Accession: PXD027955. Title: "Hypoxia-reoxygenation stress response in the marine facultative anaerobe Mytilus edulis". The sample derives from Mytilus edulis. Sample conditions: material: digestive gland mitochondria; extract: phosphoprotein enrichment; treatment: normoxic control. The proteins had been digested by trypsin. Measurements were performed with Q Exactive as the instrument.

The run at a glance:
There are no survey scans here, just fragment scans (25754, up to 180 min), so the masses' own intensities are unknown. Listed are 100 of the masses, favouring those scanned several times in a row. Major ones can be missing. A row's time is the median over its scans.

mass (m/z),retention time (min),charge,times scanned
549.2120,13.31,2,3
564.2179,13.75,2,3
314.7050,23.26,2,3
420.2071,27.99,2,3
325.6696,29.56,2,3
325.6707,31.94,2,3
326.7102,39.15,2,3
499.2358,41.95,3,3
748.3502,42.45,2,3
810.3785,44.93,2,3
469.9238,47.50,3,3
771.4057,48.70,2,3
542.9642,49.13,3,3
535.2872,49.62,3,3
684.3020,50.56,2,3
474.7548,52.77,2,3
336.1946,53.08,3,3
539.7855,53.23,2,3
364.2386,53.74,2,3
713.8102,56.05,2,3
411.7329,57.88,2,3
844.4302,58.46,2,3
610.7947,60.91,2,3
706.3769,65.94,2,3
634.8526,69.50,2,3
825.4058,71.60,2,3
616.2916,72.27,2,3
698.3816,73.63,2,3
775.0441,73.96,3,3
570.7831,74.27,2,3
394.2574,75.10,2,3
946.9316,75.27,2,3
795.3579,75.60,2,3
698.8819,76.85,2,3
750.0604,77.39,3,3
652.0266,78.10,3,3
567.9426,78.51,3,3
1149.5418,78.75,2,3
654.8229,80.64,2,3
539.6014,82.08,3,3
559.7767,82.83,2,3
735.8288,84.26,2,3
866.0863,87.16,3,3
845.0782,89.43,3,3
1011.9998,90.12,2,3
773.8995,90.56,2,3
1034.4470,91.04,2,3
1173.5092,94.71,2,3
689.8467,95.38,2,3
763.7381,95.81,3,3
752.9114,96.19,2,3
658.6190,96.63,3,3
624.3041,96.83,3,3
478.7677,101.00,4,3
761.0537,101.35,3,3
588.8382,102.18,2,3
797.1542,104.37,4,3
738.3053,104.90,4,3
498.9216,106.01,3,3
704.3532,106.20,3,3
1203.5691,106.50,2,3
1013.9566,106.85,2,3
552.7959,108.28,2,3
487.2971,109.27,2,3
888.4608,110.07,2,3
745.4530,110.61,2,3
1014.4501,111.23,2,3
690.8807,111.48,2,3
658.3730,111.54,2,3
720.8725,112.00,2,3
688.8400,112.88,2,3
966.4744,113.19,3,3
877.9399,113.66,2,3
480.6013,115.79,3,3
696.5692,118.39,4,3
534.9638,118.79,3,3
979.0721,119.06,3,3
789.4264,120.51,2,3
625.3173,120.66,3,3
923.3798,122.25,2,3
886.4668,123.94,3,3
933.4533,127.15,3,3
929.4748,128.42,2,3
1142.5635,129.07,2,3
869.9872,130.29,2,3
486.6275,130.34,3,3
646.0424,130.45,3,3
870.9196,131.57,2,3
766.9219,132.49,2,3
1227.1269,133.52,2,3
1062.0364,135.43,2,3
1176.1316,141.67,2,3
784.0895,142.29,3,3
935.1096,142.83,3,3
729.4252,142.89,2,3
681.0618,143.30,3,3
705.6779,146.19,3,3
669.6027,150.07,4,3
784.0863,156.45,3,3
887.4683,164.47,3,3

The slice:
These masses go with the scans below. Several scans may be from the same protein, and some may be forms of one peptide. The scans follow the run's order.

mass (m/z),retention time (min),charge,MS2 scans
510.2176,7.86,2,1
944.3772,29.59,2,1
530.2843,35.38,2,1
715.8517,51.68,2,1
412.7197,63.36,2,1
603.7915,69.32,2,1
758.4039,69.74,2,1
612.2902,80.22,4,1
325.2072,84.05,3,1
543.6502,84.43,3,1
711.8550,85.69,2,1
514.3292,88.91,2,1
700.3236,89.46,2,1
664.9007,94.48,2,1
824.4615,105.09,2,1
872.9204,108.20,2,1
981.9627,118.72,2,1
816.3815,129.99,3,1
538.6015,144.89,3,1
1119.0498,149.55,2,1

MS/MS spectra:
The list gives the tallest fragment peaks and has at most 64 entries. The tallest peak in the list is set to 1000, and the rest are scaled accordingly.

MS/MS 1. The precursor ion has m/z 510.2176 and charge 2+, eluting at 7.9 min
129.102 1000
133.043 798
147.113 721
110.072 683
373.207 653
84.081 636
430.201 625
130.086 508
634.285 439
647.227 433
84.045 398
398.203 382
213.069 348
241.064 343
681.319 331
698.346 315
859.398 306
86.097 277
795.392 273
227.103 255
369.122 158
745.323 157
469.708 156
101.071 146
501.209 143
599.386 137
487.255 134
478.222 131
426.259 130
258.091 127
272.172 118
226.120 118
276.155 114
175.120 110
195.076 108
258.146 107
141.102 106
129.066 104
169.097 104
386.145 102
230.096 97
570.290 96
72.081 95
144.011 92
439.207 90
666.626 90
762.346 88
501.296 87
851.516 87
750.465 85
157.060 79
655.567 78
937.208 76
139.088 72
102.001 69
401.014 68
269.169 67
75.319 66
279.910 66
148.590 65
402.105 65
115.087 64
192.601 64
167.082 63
Peak identities:
* 147.113 = y1 +K
* 276.155 = y2 +E
* 373.207 = y3 +P
* 487.255 = y4 +N
* 634.285 = y5 +M[Oxidation]
* 762.346 = y6 +Q
* 859.398 = y7 +P
* 430.201 = y7++
* 258.091 = b2 +C[Carbamidomethyl]P
* 386.145 = b3 +Q
* 647.227 = b5 +M[Oxidation]N
* 129.102 = y1-H2O
* 130.086 = y1-NH3
* 258.146 = y2-H2O
* 570.290 = y5-CH4SO
* 698.346 = y6-CH4SO
* 745.323 = y6-NH3
* 398.203 = y7-CH4SO++
* 369.122 = b3-NH3
* 133.043 = a1
* 230.096 = a2
* 478.222 = precursor-CH4SO++
* 501.209 = precursor-H2O++
* 226.120 = internal PQ
* 227.103 = internal PE
* 84.045 = Imm-E-H2O
* 84.081 = Imm-K-NH3
* 101.071 = Imm-Q
Proposed sequence: C[Carbamidomethyl]PQM[Oxidation]NPEK
Match probability: 99%
Source protein: Glycylpeptide N-tetradecanoyltransferase (MEDL_43, A0A8S3PP09)

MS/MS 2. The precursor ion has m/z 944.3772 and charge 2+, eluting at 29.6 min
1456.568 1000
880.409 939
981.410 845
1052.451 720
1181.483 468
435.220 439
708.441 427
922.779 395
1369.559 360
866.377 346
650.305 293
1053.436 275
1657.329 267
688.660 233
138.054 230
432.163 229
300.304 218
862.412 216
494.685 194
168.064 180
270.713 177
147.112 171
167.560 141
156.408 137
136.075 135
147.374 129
Peak identities:
* 147.112 = y1 +K
* 435.220 = y5
* 650.305 = y7 +SQ
* 866.377 = y9 +SE
* 981.410 = y10 +D
* 1052.451 = y11 +A
* 1181.483 = y12 +E
* 1369.559 = y14 +GM
* 1456.568 = y15 +S
* 432.163 = b4
Proposed sequence: SDQTSGMEADSESQGSGSK
Match probability: 99%
Source protein: Glycylpeptide N-tetradecanoyltransferase (MEDL_43, A0A8S3PP09)

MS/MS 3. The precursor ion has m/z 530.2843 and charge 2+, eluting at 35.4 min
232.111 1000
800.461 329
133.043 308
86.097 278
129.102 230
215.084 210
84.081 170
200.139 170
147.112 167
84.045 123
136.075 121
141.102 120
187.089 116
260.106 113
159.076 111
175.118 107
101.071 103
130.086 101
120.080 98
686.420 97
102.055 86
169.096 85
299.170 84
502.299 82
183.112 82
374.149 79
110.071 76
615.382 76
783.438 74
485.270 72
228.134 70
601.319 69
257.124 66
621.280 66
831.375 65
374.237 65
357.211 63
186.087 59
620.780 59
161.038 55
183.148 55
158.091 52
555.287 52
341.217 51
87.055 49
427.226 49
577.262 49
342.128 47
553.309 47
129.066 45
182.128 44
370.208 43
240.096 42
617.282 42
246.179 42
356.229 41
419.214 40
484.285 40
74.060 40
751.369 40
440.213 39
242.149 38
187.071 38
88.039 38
Peak identities:
* 147.112 = y1 +K
* 246.179 = y2 +V
* 374.237 = y3 +Q
* 502.299 = y4 +Q
* 615.382 = y5 +L
* 686.420 = y6 +A
* 800.461 = y7 +N
* 260.106 = b2 +C[Carbamidomethyl]V
* 374.149 = b3 +N
* 129.102 = y1-H2O
* 130.086 = y1-NH3
* 356.229 = y3-H2O
* 357.211 = y3-NH3
* 484.285 = y4-H2O
* 485.270 = y4-NH3
* 783.438 = y7-NH3
* 133.043 = a1
* 232.111 = a2
* 158.091 = internal NA-CO
* 186.087 = internal NA
* 200.139 = internal QV-CO
* 228.134 = internal QV
* 242.149 = internal LQ
* 257.124 = internal QQ
* 299.170 = internal NAL
* 370.208 = internal LQQ
* 427.226 = internal NALQ
* 84.045 = Imm-Q-NH3
* 84.081 = Imm-K-NH3
* 86.097 = Imm-L/I
* 87.055 = Imm-N
* 101.071 = Imm-Q
Proposed sequence: C[Carbamidomethyl]VNALQQVK
Match probability: 99%
Source protein: GlmS (MEDL_32491, A0A8S3SLR8)

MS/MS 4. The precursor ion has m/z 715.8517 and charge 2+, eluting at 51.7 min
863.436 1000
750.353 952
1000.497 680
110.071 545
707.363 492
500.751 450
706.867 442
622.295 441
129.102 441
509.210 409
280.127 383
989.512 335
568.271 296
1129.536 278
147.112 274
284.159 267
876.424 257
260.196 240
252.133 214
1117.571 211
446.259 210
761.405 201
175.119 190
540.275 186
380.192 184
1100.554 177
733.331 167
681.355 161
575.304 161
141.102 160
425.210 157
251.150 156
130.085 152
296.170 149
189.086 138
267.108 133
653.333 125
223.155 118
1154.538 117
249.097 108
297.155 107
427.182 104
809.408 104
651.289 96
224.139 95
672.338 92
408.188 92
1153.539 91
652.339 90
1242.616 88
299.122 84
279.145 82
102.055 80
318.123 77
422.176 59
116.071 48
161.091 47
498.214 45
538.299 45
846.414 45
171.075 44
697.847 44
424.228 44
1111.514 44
Peak identities:
* 175.119 = y1 +R
* 422.176 = y3 +SC[Carbamidomethyl]
* 509.210 = y4 +S
* 622.295 = y5 +I
* 750.353 = y6 +Q
* 863.436 = y7 +L
* 1000.497 = y8 +H
* 500.751 = y8++
* 1129.536 = y9 +E
* 1242.616 = y10 +L
* 672.338 = y11++ +T
* 189.086 = b2 +ST
* 568.271 = b5 +LEH
* 681.355 = b6 +L
* 809.408 = b7 +Q
* 318.123 = y2-NH3
* 733.331 = y6-NH3
* 846.414 = y7-NH3
* 171.075 = b2-H2O
* 284.159 = b3-H2O
* 540.275 = b10-NH3++
* 161.091 = a2
* 223.155 = internal HL-CO
* 249.097 = internal EH-H2O
* 251.150 = internal HL
* 267.108 = internal EH
* 380.192 = internal LEH
* 102.055 = Imm-E
* 110.071 = Imm-H
Proposed sequence: STLEHLQISSC[Carbamidomethyl]R
Match probability: 90%
Source protein: ATPeF0S (MEDL_53671, A0A8S3UGF6)

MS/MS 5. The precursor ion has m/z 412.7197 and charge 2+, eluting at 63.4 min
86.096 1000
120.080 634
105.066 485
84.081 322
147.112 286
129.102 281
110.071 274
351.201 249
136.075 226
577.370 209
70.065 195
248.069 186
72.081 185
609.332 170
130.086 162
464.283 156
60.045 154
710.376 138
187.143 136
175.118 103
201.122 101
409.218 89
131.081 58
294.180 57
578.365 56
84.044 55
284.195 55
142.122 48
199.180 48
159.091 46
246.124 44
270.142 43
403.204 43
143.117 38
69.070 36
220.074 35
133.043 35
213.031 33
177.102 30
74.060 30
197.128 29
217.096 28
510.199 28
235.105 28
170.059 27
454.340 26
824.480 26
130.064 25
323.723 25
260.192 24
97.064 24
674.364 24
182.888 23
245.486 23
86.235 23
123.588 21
Peak identities:
* 147.112 = y1 +K
* 294.180 = y2 +F
* 351.201 = y3 +G
* 464.283 = y4 +I
* 577.370 = y5 +L
* 248.069 = b2 +SC[Carbamidomethyl]
* 129.102 = y1-H2O
* 130.086 = y1-NH3
* 60.045 = a1
* 220.074 = a2
* 284.195 = internal LIG
* 84.081 = Imm-K-NH3
* 86.096 = Imm-L/I
* 120.080 = Imm-F
* 133.043 = Imm-C(cam)
Proposed sequence: SC[Carbamidomethyl]LIGFK
Match probability: 98%
Source protein: Sulfhydryl light chain (MEDL_3113, A0A8S3PY01)

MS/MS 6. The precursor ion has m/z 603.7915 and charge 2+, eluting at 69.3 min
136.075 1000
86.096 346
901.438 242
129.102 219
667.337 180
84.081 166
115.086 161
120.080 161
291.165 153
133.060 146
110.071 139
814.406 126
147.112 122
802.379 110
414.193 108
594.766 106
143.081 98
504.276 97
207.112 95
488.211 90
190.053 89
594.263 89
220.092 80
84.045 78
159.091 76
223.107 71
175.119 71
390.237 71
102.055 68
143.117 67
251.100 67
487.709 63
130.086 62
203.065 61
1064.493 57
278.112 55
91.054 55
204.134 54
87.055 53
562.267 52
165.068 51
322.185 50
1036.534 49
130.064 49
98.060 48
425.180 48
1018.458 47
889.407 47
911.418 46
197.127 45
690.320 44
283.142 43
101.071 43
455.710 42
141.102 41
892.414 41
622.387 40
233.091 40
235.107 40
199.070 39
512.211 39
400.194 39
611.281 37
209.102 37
Peak identities:
* 147.112 = y1 +K
* 204.134 = y2 +G
* 291.165 = y3 +S
* 390.237 = y4 +V
* 504.276 = y5 +N
* 667.337 = y6 +Y
* 814.406 = y7 +F
* 901.438 = y8 +S
* 1064.493 = y9 +Y
* 143.081 = b2 +AA
* 129.102 = y1-H2O
* 130.086 = y1-NH3
* 115.086 = a2
* 207.112 = internal AY-CO
* 223.107 = internal YS-CO
* 233.091 = internal YS-H2O
* 235.107 = internal AY
* 251.100 = internal YS
* 278.112 = internal YN
* 425.180 = internal FYN
* 512.211 = internal SFYN
* 84.081 = Imm-K-NH3
* 87.055 = Imm-N
* 120.080 = Imm-F
* 136.075 = Imm-Y
Proposed sequence: AAYSFYNVSGK
Match probability: 99%
Source protein: Glycylpeptide N-tetradecanoyltransferase (MEDL_43, A0A8S3PP09)

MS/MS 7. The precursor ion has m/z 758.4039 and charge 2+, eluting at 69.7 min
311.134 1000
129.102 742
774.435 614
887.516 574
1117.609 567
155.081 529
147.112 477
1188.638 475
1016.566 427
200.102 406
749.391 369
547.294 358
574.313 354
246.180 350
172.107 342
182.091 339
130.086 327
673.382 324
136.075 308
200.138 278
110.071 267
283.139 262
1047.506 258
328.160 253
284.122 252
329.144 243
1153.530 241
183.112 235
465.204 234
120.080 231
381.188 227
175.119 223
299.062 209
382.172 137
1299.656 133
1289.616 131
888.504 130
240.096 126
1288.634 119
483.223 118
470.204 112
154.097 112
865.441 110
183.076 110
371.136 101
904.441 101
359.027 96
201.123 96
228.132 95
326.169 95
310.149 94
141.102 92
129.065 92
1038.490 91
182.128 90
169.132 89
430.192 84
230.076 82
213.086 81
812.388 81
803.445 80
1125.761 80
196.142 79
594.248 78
Peak identities:
* 147.112 = y1 +K
* 246.180 = y2 +V
* 574.313 = y5 +NDV
* 673.382 = y6 +V
* 774.435 = y7 +T
* 887.516 = y8 +L
* 1016.566 = y9 +E
* 1117.609 = y10 +T
* 1188.638 = y11 +A
* 200.102 = b2 +QA
* 328.160 = b3 +Q
* 129.102 = y1-H2O
* 130.086 = y1-NH3
* 1299.656 = y12-NH3
* 182.091 = b2-H2O
* 183.076 = b2-NH3
* 310.149 = b3-H2O
* 311.134 = b3-NH3
* 381.188 = b4-H2O
* 382.172 = b4-NH3
* 483.223 = b5-NH3
* 1153.530 = b11-H2O
* 172.107 = a2
* 749.391 = precursor-H2O++
* 183.112 = internal TV-H2O
* 201.123 = internal TV
* 230.076 = internal ND
* 329.144 = internal VND
* 430.192 = internal QATE
Proposed sequence: QAQATELTVNDVVK
Match probability: 99%
Source protein: C1QL (MEDL_22425, A0A8S3RNI4)

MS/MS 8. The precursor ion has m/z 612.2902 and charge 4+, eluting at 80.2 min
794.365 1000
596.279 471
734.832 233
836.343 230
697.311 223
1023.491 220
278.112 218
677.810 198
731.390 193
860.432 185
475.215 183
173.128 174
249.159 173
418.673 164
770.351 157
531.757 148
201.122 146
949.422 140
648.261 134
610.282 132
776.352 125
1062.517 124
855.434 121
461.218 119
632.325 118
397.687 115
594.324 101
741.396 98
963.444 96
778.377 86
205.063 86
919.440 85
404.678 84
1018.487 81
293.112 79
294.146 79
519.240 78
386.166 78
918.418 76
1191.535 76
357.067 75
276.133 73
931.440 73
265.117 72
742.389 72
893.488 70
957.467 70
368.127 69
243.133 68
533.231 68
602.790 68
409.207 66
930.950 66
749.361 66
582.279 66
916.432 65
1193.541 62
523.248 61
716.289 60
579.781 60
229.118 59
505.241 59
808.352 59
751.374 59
Peak identities:
* 409.207 = y3 +FDK
* 523.248 = y4 +N
* 610.282 = y5 +S
* 697.311 = y6 +S
* 794.365 = y7 +P
* 397.687 = y7++
* 749.361 = y13++
* 276.133 = b2 +FQ
* 836.343 = b7
* 418.673 = b7++
* 949.422 = b8 +I
* 475.215 = b8++
* 1062.517 = b9 +L
* 531.757 = b9++
* 596.279 = b10++ +E
* 677.810 = b11++ +Y
* 734.832 = b12++ +N
* 770.351 = b13++ +A
* 505.241 = y4-H2O
* 776.352 = y7-H2O
* 243.133 = internal LE
* 265.117 = internal EY-CO
* 278.112 = internal YN
* 293.112 = internal EY
* 386.166 = internal PSSN
* 533.231 = internal PSSNF
* 648.261 = internal PSSNFD
Proposed sequence: FQGHDNHILEYNALPSSNFDK
Match probability: 99%
Source protein: ATPeF0S (MEDL_53671, A0A8S3UGF6)

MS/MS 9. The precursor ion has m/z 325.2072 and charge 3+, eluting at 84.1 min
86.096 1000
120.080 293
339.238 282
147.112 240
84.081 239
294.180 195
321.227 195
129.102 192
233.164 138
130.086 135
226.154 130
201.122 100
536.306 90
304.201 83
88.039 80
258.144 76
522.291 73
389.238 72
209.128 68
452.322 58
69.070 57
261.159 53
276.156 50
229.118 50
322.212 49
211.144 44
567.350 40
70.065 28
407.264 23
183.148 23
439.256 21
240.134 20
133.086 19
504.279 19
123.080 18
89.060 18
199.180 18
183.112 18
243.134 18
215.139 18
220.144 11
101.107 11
Peak identities:
* 147.112 = y1 +K
* 294.180 = y2 +F
* 407.264 = y3 +L
* 522.291 = y4 +D
* 226.154 = b2 +KP
* 339.238 = b3 +L
* 452.322 = b4 +I
* 567.350 = b5 +D
* 129.102 = y1-H2O
* 130.086 = y1-NH3
* 504.279 = y4-H2O
* 209.128 = b2-NH3
* 321.227 = b3-H2O
* 322.212 = b3-NH3
* 101.107 = a1
* 183.148 = internal PL-CO
* 201.122 = internal ID-CO
* 211.144 = internal PL
* 229.118 = internal ID
* 233.164 = internal LF-CO
* 261.159 = internal LF
* 439.256 = internal PLID
* 70.065 = Imm-P
* 84.081 = Imm-K-NH3
* 86.096 = Imm-L/I
* 88.039 = Imm-D
* 120.080 = Imm-F
Proposed sequence: KPLIDLFK
Match probability: 99%
Source protein: ATPeF0S (MEDL_53671, A0A8S3UGF6)

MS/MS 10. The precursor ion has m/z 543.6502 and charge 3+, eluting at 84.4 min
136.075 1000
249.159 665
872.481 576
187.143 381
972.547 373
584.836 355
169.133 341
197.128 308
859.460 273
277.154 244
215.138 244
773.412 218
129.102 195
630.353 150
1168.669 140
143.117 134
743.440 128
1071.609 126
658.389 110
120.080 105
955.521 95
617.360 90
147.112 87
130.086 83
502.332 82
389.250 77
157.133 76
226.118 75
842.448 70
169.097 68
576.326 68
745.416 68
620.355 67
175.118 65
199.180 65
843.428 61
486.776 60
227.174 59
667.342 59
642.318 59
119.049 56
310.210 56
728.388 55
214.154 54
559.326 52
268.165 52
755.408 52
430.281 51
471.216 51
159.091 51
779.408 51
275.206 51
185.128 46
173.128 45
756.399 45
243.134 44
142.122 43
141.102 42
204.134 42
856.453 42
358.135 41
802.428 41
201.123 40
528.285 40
Peak identities:
* 147.112 = y1 +K
* 275.206 = y2 +K
* 389.250 = y3 +N
* 502.332 = y4 +L
* 617.360 = y5 +D
* 745.416 = y6 +Q
* 859.460 = y7 +N
* 972.547 = y8 +L
* 486.776 = y8++
* 1071.609 = y9 +V
* 1168.669 = y10 +P
* 584.836 = y10++
* 620.355 = y11++ +A
* 277.154 = b2 +YL
* 129.102 = y1-H2O
* 130.086 = y1-NH3
* 728.388 = y6-NH3
* 955.521 = y8-NH3
* 576.326 = y10-NH3++
* 249.159 = a2
* 141.102 = internal AP-CO
* 157.133 = internal LA-CO
* 169.097 = internal AP
* 169.133 = internal PV-CO
* 185.128 = internal LA
* 197.128 = internal PV
* 199.180 = internal LL-CO
* 227.174 = internal LL
* 268.165 = internal APV
* 310.210 = internal PVL
* 358.135 = internal NQD
* 471.216 = internal LNQD
* 667.342 = internal PVLNQD
* 136.075 = Imm-Y
Proposed sequence: YLLAPVLNQDLNKK
Match probability: 99%
Source protein: protein-serine/threonine phosphatase (MEDL_37847, A0A8S3SSZ2)

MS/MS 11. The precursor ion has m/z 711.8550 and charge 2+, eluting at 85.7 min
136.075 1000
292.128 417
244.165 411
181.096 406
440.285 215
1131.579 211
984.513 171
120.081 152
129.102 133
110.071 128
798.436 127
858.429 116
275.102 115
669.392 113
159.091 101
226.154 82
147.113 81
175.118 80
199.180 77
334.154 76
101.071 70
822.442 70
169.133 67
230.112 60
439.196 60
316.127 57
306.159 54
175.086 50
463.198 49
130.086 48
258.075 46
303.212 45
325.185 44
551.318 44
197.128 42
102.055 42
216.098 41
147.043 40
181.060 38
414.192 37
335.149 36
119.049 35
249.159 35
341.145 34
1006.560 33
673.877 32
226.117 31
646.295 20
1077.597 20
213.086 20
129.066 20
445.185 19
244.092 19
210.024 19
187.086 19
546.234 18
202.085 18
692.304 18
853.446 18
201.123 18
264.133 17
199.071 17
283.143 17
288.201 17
Peak identities:
* 147.113 = y1 +K
* 244.165 = y2 +P
* 440.285 = y4 +PV
* 669.392 = y6 +TQ
* 798.436 = y7 +E
* 984.513 = y8 +W
* 1131.579 = y9 +F
* 292.128 = b2 +YQ
* 439.196 = b3 +F
* 129.102 = y1-H2O
* 130.086 = y1-NH3
* 226.154 = y2-H2O
* 551.318 = y5-NH3
* 275.102 = b2-NH3
* 264.133 = a2
* 169.133 = internal PV-CO
* 197.128 = internal PV
* 226.117 = internal QP
* 230.112 = internal TQ
* 306.159 = internal FW-CO
* 316.127 = internal WE
* 325.185 = internal QPV
* 334.154 = internal FW
* 445.185 = internal FWE-H2O
* 463.198 = internal FWE
* 101.071 = Imm-Q
* 102.055 = Imm-E
* 120.081 = Imm-F
* 136.075 = Imm-Y
* 159.091 = Imm-W
Proposed sequence: YQFWETQPVPK
Match probability: 99%
Source protein: Glycylpeptide N-tetradecanoyltransferase (MEDL_43, A0A8S3PP09)

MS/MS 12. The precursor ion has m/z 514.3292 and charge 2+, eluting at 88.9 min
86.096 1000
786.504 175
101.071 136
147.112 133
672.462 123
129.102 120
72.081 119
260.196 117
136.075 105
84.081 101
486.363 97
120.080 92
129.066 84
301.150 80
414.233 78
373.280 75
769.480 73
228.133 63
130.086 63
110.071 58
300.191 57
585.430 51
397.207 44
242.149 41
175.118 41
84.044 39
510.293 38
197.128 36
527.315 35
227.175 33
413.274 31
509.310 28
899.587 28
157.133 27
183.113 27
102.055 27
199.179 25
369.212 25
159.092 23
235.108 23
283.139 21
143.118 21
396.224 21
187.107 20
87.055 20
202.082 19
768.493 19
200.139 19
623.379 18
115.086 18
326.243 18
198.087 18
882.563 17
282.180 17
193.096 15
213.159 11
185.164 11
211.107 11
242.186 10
Peak identities:
* 147.112 = y1 +K
* 260.196 = y2 +L
* 373.280 = y3 +L
* 486.363 = y4 +L
* 585.430 = y5 +V
* 672.462 = y6 +S
* 786.504 = y7 +N
* 899.587 = y8 +L
* 129.066 = b2 +GA
* 242.149 = b3 +L
* 129.102 = y1-H2O
* 130.086 = y1-NH3
* 242.186 = y2-H2O
* 768.493 = y7-H2O
* 769.480 = y7-NH3
* 882.563 = y8-NH3
* 101.071 = a2
* 185.164 = internal VL-CO
* 187.107 = internal SV
* 199.179 = internal LL-CO
* 200.139 = internal LN-CO
* 202.082 = internal NS
* 213.159 = internal VL
* 227.175 = internal LL
* 228.133 = internal LN
* 282.180 = internal SVL-H2O
* 283.139 = internal NSV-H2O
* 300.191 = internal SVL
* 301.150 = internal NSV
* 326.243 = internal VLL
* 413.274 = internal SVLL
* 414.233 = internal LNSV
* 72.081 = Imm-V
* 84.081 = Imm-K-NH3
* 86.096 = Imm-L/I
* 87.055 = Imm-N
Proposed sequence: GALNSVLLLK
Match probability: 99%
Source protein: L-serine ammonia-lyase (MEDL_10486, A0A8S3QQ52)

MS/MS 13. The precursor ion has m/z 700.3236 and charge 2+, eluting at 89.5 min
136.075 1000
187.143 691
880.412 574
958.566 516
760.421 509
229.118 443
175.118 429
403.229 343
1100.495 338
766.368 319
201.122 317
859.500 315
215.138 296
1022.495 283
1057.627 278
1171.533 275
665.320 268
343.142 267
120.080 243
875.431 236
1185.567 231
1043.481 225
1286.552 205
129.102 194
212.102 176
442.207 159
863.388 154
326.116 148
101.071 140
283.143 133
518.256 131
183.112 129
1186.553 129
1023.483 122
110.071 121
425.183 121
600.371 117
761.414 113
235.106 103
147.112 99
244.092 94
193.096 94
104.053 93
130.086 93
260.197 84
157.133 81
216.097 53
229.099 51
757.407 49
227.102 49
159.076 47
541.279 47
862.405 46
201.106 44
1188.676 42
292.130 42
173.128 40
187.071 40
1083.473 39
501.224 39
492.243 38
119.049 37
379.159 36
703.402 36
Peak identities:
* 175.118 = y1 +R
* 403.229 = y3 +ID
* 518.256 = y4 +D
* 665.320 = y5 +F
* 766.368 = y6 +T
* 880.412 = y7 +N
* 1043.481 = y8 +Y
* 1100.495 = y9 +G
* 1171.533 = y10 +A
* 1286.552 = y11 +D
* 229.118 = b2 +LD
* 501.224 = y4-NH3
* 862.405 = y7-H2O
* 863.388 = y7-NH3
* 1083.473 = y9-NH3
* 201.122 = a2
* 159.076 = internal DA-CO
* 187.071 = internal DA
* 216.097 = internal NT
* 244.092 = internal DAG
* 292.130 = internal AGY
* 379.159 = internal YNT
* 120.080 = Imm-F
* 136.075 = Imm-Y
Proposed sequence: LDAGYNTFDIDR
Match probability: 99%
Source protein: ATPeF0S (MEDL_53671, A0A8S3UGF6)

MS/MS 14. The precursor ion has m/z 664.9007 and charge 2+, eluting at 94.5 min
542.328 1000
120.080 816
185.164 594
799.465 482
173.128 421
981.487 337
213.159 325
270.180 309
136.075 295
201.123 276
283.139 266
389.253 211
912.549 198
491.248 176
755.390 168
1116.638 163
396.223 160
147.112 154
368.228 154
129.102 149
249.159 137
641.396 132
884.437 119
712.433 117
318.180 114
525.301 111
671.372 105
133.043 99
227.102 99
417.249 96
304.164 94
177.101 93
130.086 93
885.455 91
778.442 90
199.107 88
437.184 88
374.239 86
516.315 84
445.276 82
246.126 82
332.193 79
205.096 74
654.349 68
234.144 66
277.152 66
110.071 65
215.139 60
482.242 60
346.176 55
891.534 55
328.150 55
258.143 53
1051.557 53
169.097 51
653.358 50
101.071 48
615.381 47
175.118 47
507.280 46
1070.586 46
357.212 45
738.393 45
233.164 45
Peak identities:
* 147.112 = y1 +K
* 374.239 = y3 +NI
* 445.276 = y4 +A
* 542.328 = y5 +P
* 641.396 = y6 +V
* 712.433 = y7 +A
* 799.465 = y8 +S
* 912.549 = y9 +I
* 1116.638 = y11 +GF
* 213.159 = b2 +LV
* 270.180 = b3 +G
* 417.249 = b4 +F
* 129.102 = y1-H2O
* 130.086 = y1-NH3
* 357.212 = y3-NH3
* 525.301 = y5-NH3
* 185.164 = a2
* 389.253 = a4
* 169.097 = internal PA
* 173.128 = internal IS-CO
* 177.101 = internal GF-CO
* 201.123 = internal IS
* 205.096 = internal GF
* 258.143 = internal SAV
* 283.139 = internal PAN
* 304.164 = internal VGF
* 318.180 = internal GFI
* 396.223 = internal PANI
* 120.080 = Imm-F
Proposed sequence: LVGFISAVPANIK
Match probability: 99%
Source protein: Glycylpeptide N-tetradecanoyltransferase (MEDL_43, A0A8S3PP09)

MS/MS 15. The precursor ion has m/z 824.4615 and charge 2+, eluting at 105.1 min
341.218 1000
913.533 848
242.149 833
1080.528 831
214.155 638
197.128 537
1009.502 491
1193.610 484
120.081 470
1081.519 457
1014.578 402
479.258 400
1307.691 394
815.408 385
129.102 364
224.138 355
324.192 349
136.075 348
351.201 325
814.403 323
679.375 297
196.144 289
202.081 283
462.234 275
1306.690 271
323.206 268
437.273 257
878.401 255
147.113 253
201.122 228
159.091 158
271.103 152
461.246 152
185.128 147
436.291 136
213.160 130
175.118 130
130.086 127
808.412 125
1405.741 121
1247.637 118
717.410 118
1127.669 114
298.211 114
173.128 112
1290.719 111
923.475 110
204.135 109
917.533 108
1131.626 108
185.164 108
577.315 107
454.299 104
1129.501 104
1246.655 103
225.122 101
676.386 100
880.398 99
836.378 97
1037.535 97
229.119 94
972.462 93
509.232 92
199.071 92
Peak identities: no ion series assigned
Proposed sequence: unknown
A peptide near this m/z would explain some peaks: QLVLLASNESIQFGK (2+), giving y1 147.113, y2 204.135, b2 242.149, b3 341.218, y3 351.201, b4 454.299, y4 479.258, y6 679.375, y10 1080.528, y11 1193.610

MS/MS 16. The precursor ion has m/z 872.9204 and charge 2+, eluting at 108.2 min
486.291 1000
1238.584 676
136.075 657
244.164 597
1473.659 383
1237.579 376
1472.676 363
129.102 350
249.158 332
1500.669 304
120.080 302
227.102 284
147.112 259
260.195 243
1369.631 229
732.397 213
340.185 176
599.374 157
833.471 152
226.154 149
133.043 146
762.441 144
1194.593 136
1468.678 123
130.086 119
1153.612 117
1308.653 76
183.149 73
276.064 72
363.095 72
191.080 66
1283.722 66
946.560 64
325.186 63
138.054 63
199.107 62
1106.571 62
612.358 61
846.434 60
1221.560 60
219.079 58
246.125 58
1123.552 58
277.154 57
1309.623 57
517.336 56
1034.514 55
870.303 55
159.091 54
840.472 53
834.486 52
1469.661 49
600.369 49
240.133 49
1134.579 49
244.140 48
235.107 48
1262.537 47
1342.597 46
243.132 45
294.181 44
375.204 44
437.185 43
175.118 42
Peak identities:
* 147.112 = y1 +K
* 260.195 = y2 +I
* 486.291 = y4 +PE
* 599.374 = y5 +L
* 762.441 = y6 +Y
* 833.471 = y7 +A
* 946.560 = y8 +I
* 1308.653 = y11 +DSC[Carbamidomethyl]
* 1468.678 = y12 +C[Carbamidomethyl]
* 277.154 = b2 +YL
* 437.185 = b3 +C[Carbamidomethyl]
* 129.102 = y1-H2O
* 130.086 = y1-NH3
* 249.158 = a2
* 340.185 = internal LPE
* 363.095 = internal C[Carbamidomethyl]DS
* 133.043 = Imm-C(cam)
* 136.075 = Imm-Y
Proposed sequence: YLC[Carbamidomethyl]DSC[Carbamidomethyl]IAYLPEIK
Match probability: 99%
Source protein: ATPeF0S (MEDL_53671, A0A8S3UGF6)

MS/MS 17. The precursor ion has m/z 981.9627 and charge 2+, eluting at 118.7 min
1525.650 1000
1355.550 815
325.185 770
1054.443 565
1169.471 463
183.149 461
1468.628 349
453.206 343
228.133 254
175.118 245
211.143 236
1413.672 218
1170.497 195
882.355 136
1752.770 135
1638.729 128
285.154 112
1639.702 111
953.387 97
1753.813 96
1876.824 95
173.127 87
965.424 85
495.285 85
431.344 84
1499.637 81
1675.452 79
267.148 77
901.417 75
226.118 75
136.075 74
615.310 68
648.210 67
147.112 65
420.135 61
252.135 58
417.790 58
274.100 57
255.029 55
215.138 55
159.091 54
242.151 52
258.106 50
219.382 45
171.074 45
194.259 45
Peak identities: no ion series assigned
Proposed sequence: none found

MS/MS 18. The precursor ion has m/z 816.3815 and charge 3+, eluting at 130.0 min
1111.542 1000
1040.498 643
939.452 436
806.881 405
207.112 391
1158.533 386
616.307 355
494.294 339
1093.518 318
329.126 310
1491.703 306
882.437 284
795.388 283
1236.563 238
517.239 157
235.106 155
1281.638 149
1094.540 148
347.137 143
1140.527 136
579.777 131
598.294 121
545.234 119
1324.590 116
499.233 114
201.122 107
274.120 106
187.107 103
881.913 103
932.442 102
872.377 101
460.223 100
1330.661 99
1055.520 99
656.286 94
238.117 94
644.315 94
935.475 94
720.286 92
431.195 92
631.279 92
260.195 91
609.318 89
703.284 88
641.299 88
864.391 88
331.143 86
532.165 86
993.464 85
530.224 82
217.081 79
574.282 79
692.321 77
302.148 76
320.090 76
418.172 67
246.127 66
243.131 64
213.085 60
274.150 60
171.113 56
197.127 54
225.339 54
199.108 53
Peak identities: no ion series assigned
Proposed sequence: unknown

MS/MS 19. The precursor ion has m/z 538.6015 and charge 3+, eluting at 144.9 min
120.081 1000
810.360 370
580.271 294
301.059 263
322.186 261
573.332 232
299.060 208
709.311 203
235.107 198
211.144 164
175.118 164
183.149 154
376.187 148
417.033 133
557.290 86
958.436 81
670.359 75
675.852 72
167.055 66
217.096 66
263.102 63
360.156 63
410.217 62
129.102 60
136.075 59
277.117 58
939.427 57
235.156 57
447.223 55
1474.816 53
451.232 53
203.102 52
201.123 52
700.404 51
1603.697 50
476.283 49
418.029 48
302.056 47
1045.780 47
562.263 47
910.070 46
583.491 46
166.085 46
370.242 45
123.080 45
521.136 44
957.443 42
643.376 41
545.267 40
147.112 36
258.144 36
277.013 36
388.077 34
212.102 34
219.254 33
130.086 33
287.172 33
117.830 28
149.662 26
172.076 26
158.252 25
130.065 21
Peak identities:
* 175.118 = y1 +R
* 322.186 = y2 +F
* 451.232 = y3 +E
* 580.271 = y4 +E
* 709.311 = y5 +E
* 810.360 = y6 +T
* 263.102 = b2 +FD
* 376.187 = b3 +L
* 447.223 = b4 +A
* 562.263 = y4-H2O
* 235.107 = a2
* 183.149 = internal PL-CO
* 211.144 = internal PL
* 277.117 = internal EF
* 120.081 = Imm-F
Proposed sequence: FDLAPLFTEEEFR
Match probability: 99%
Source protein: Glycylpeptide N-tetradecanoyltransferase (MEDL_43, A0A8S3PP09)

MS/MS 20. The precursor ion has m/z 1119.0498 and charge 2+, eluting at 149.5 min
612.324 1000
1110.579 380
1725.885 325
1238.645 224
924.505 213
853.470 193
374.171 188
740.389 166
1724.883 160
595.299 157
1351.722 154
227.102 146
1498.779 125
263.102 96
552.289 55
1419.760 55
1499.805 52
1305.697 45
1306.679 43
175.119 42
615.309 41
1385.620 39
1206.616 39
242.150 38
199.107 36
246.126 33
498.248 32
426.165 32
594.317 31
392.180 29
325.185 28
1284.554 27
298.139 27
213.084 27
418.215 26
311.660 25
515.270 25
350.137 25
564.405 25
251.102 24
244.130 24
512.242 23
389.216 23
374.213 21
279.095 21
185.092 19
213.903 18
Peak identities:
* 175.119 = y1 +R
* 418.215 = y3 +GW
* 515.270 = y4 +P
* 612.324 = y5 +P
* 740.389 = y6 +Q
* 853.470 = y7 +L
* 924.505 = y8 +A
* 1110.579 = y9 +W
* 1238.645 = y10 +Q
* 1351.722 = y11 +L
* 1498.779 = y12 +F
* 1724.883 = y14 +PE
* 263.102 = b2 +FD
* 426.165 = b3 +Y
* 498.248 = y4-NH3
* 595.299 = y5-NH3
* 185.092 = internal SP
* 199.107 = internal PE-CO
* 227.102 = internal PE
* 242.150 = internal LQ
* 251.102 = internal YS
* 279.095 = internal DY
* 374.171 = internal PEF
* 389.216 = internal FLQ
* 615.309 = internal PEFLQ
* 1725.885 = y14 13C
Proposed sequence: FDYSPEFLQWALQPPGWR
Match probability: 99%
Source protein: Glycylpeptide N-tetradecanoyltransferase (MEDL_43, A0A8S3PP09)

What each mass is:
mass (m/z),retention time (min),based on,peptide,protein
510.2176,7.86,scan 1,C[Carbamidomethyl]PQM[Oxidation]NPEK,Glycylpeptide N-tetradecanoyltransferase (A0A8S3PP09)
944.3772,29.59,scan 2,SDQTSGMEADSESQGSGSK,Glycylpeptide N-tetradecanoyltransferase (A0A8S3PP09)
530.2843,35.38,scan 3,C[Carbamidomethyl]VNALQQVK,GlmS (A0A8S3SLR8)
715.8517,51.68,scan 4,STLEHLQISSC[Carbamidomethyl]R,ATPeF0S (A0A8S3UGF6)
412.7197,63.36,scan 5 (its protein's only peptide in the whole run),SC[Carbamidomethyl]LIGFK,Sulfhydryl light chain (A0A8S3PY01) (rests on one peptide)
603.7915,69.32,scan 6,AAYSFYNVSGK,Glycylpeptide N-tetradecanoyltransferase (A0A8S3PP09)
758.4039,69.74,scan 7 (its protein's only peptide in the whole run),QAQATELTVNDVVK,C1QL (A0A8S3RNI4) (rests on one peptide)
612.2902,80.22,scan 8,FQGHDNHILEYNALPSSNFDK,ATPeF0S (A0A8S3UGF6)
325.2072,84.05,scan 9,KPLIDLFK,ATPeF0S (A0A8S3UGF6)
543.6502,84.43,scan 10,YLLAPVLNQDLNKK,protein-serine/threonine phosphatase (A0A8S3SSZ2)
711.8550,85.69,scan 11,YQFWETQPVPK,Glycylpeptide N-tetradecanoyltransferase (A0A8S3PP09)
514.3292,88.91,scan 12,GALNSVLLLK,L-serine ammonia-lyase (A0A8S3QQ52)
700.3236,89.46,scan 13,LDAGYNTFDIDR,ATPeF0S (A0A8S3UGF6)
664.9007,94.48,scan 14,LVGFISAVPANIK,Glycylpeptide N-tetradecanoyltransferase (A0A8S3PP09)
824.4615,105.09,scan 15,unknown,-
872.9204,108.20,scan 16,YLC[Carbamidomethyl]DSC[Carbamidomethyl]IAYLPEIK,ATPeF0S (A0A8S3UGF6)
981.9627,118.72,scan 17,unknown,-
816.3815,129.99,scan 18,unknown,-
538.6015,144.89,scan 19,FDLAPLFTEEEFR,Glycylpeptide N-tetradecanoyltransferase (A0A8S3PP09)
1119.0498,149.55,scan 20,FDYSPEFLQWALQPPGWR,Glycylpeptide N-tetradecanoyltransferase (A0A8S3PP09)

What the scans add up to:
- Scans 1, 2, 6, 11, 14, 19 and 20: 7 peptides of Glycylpeptide N-tetradecanoyltransferase (MEDL_43, A0A8S3PP09). These scans cover residues 89-107, 172-182, 249-266, 281-293, 419-431, 476-486 and 541-548 of its 554 residues.
- Scans 4, 8, 9, 13 and 16: 5 peptides of ATPeF0S (MEDL_53671, A0A8S3UGF6). These scans cover residues 61-72, 95-115, 152-177 and 210-217 of its 230 residues.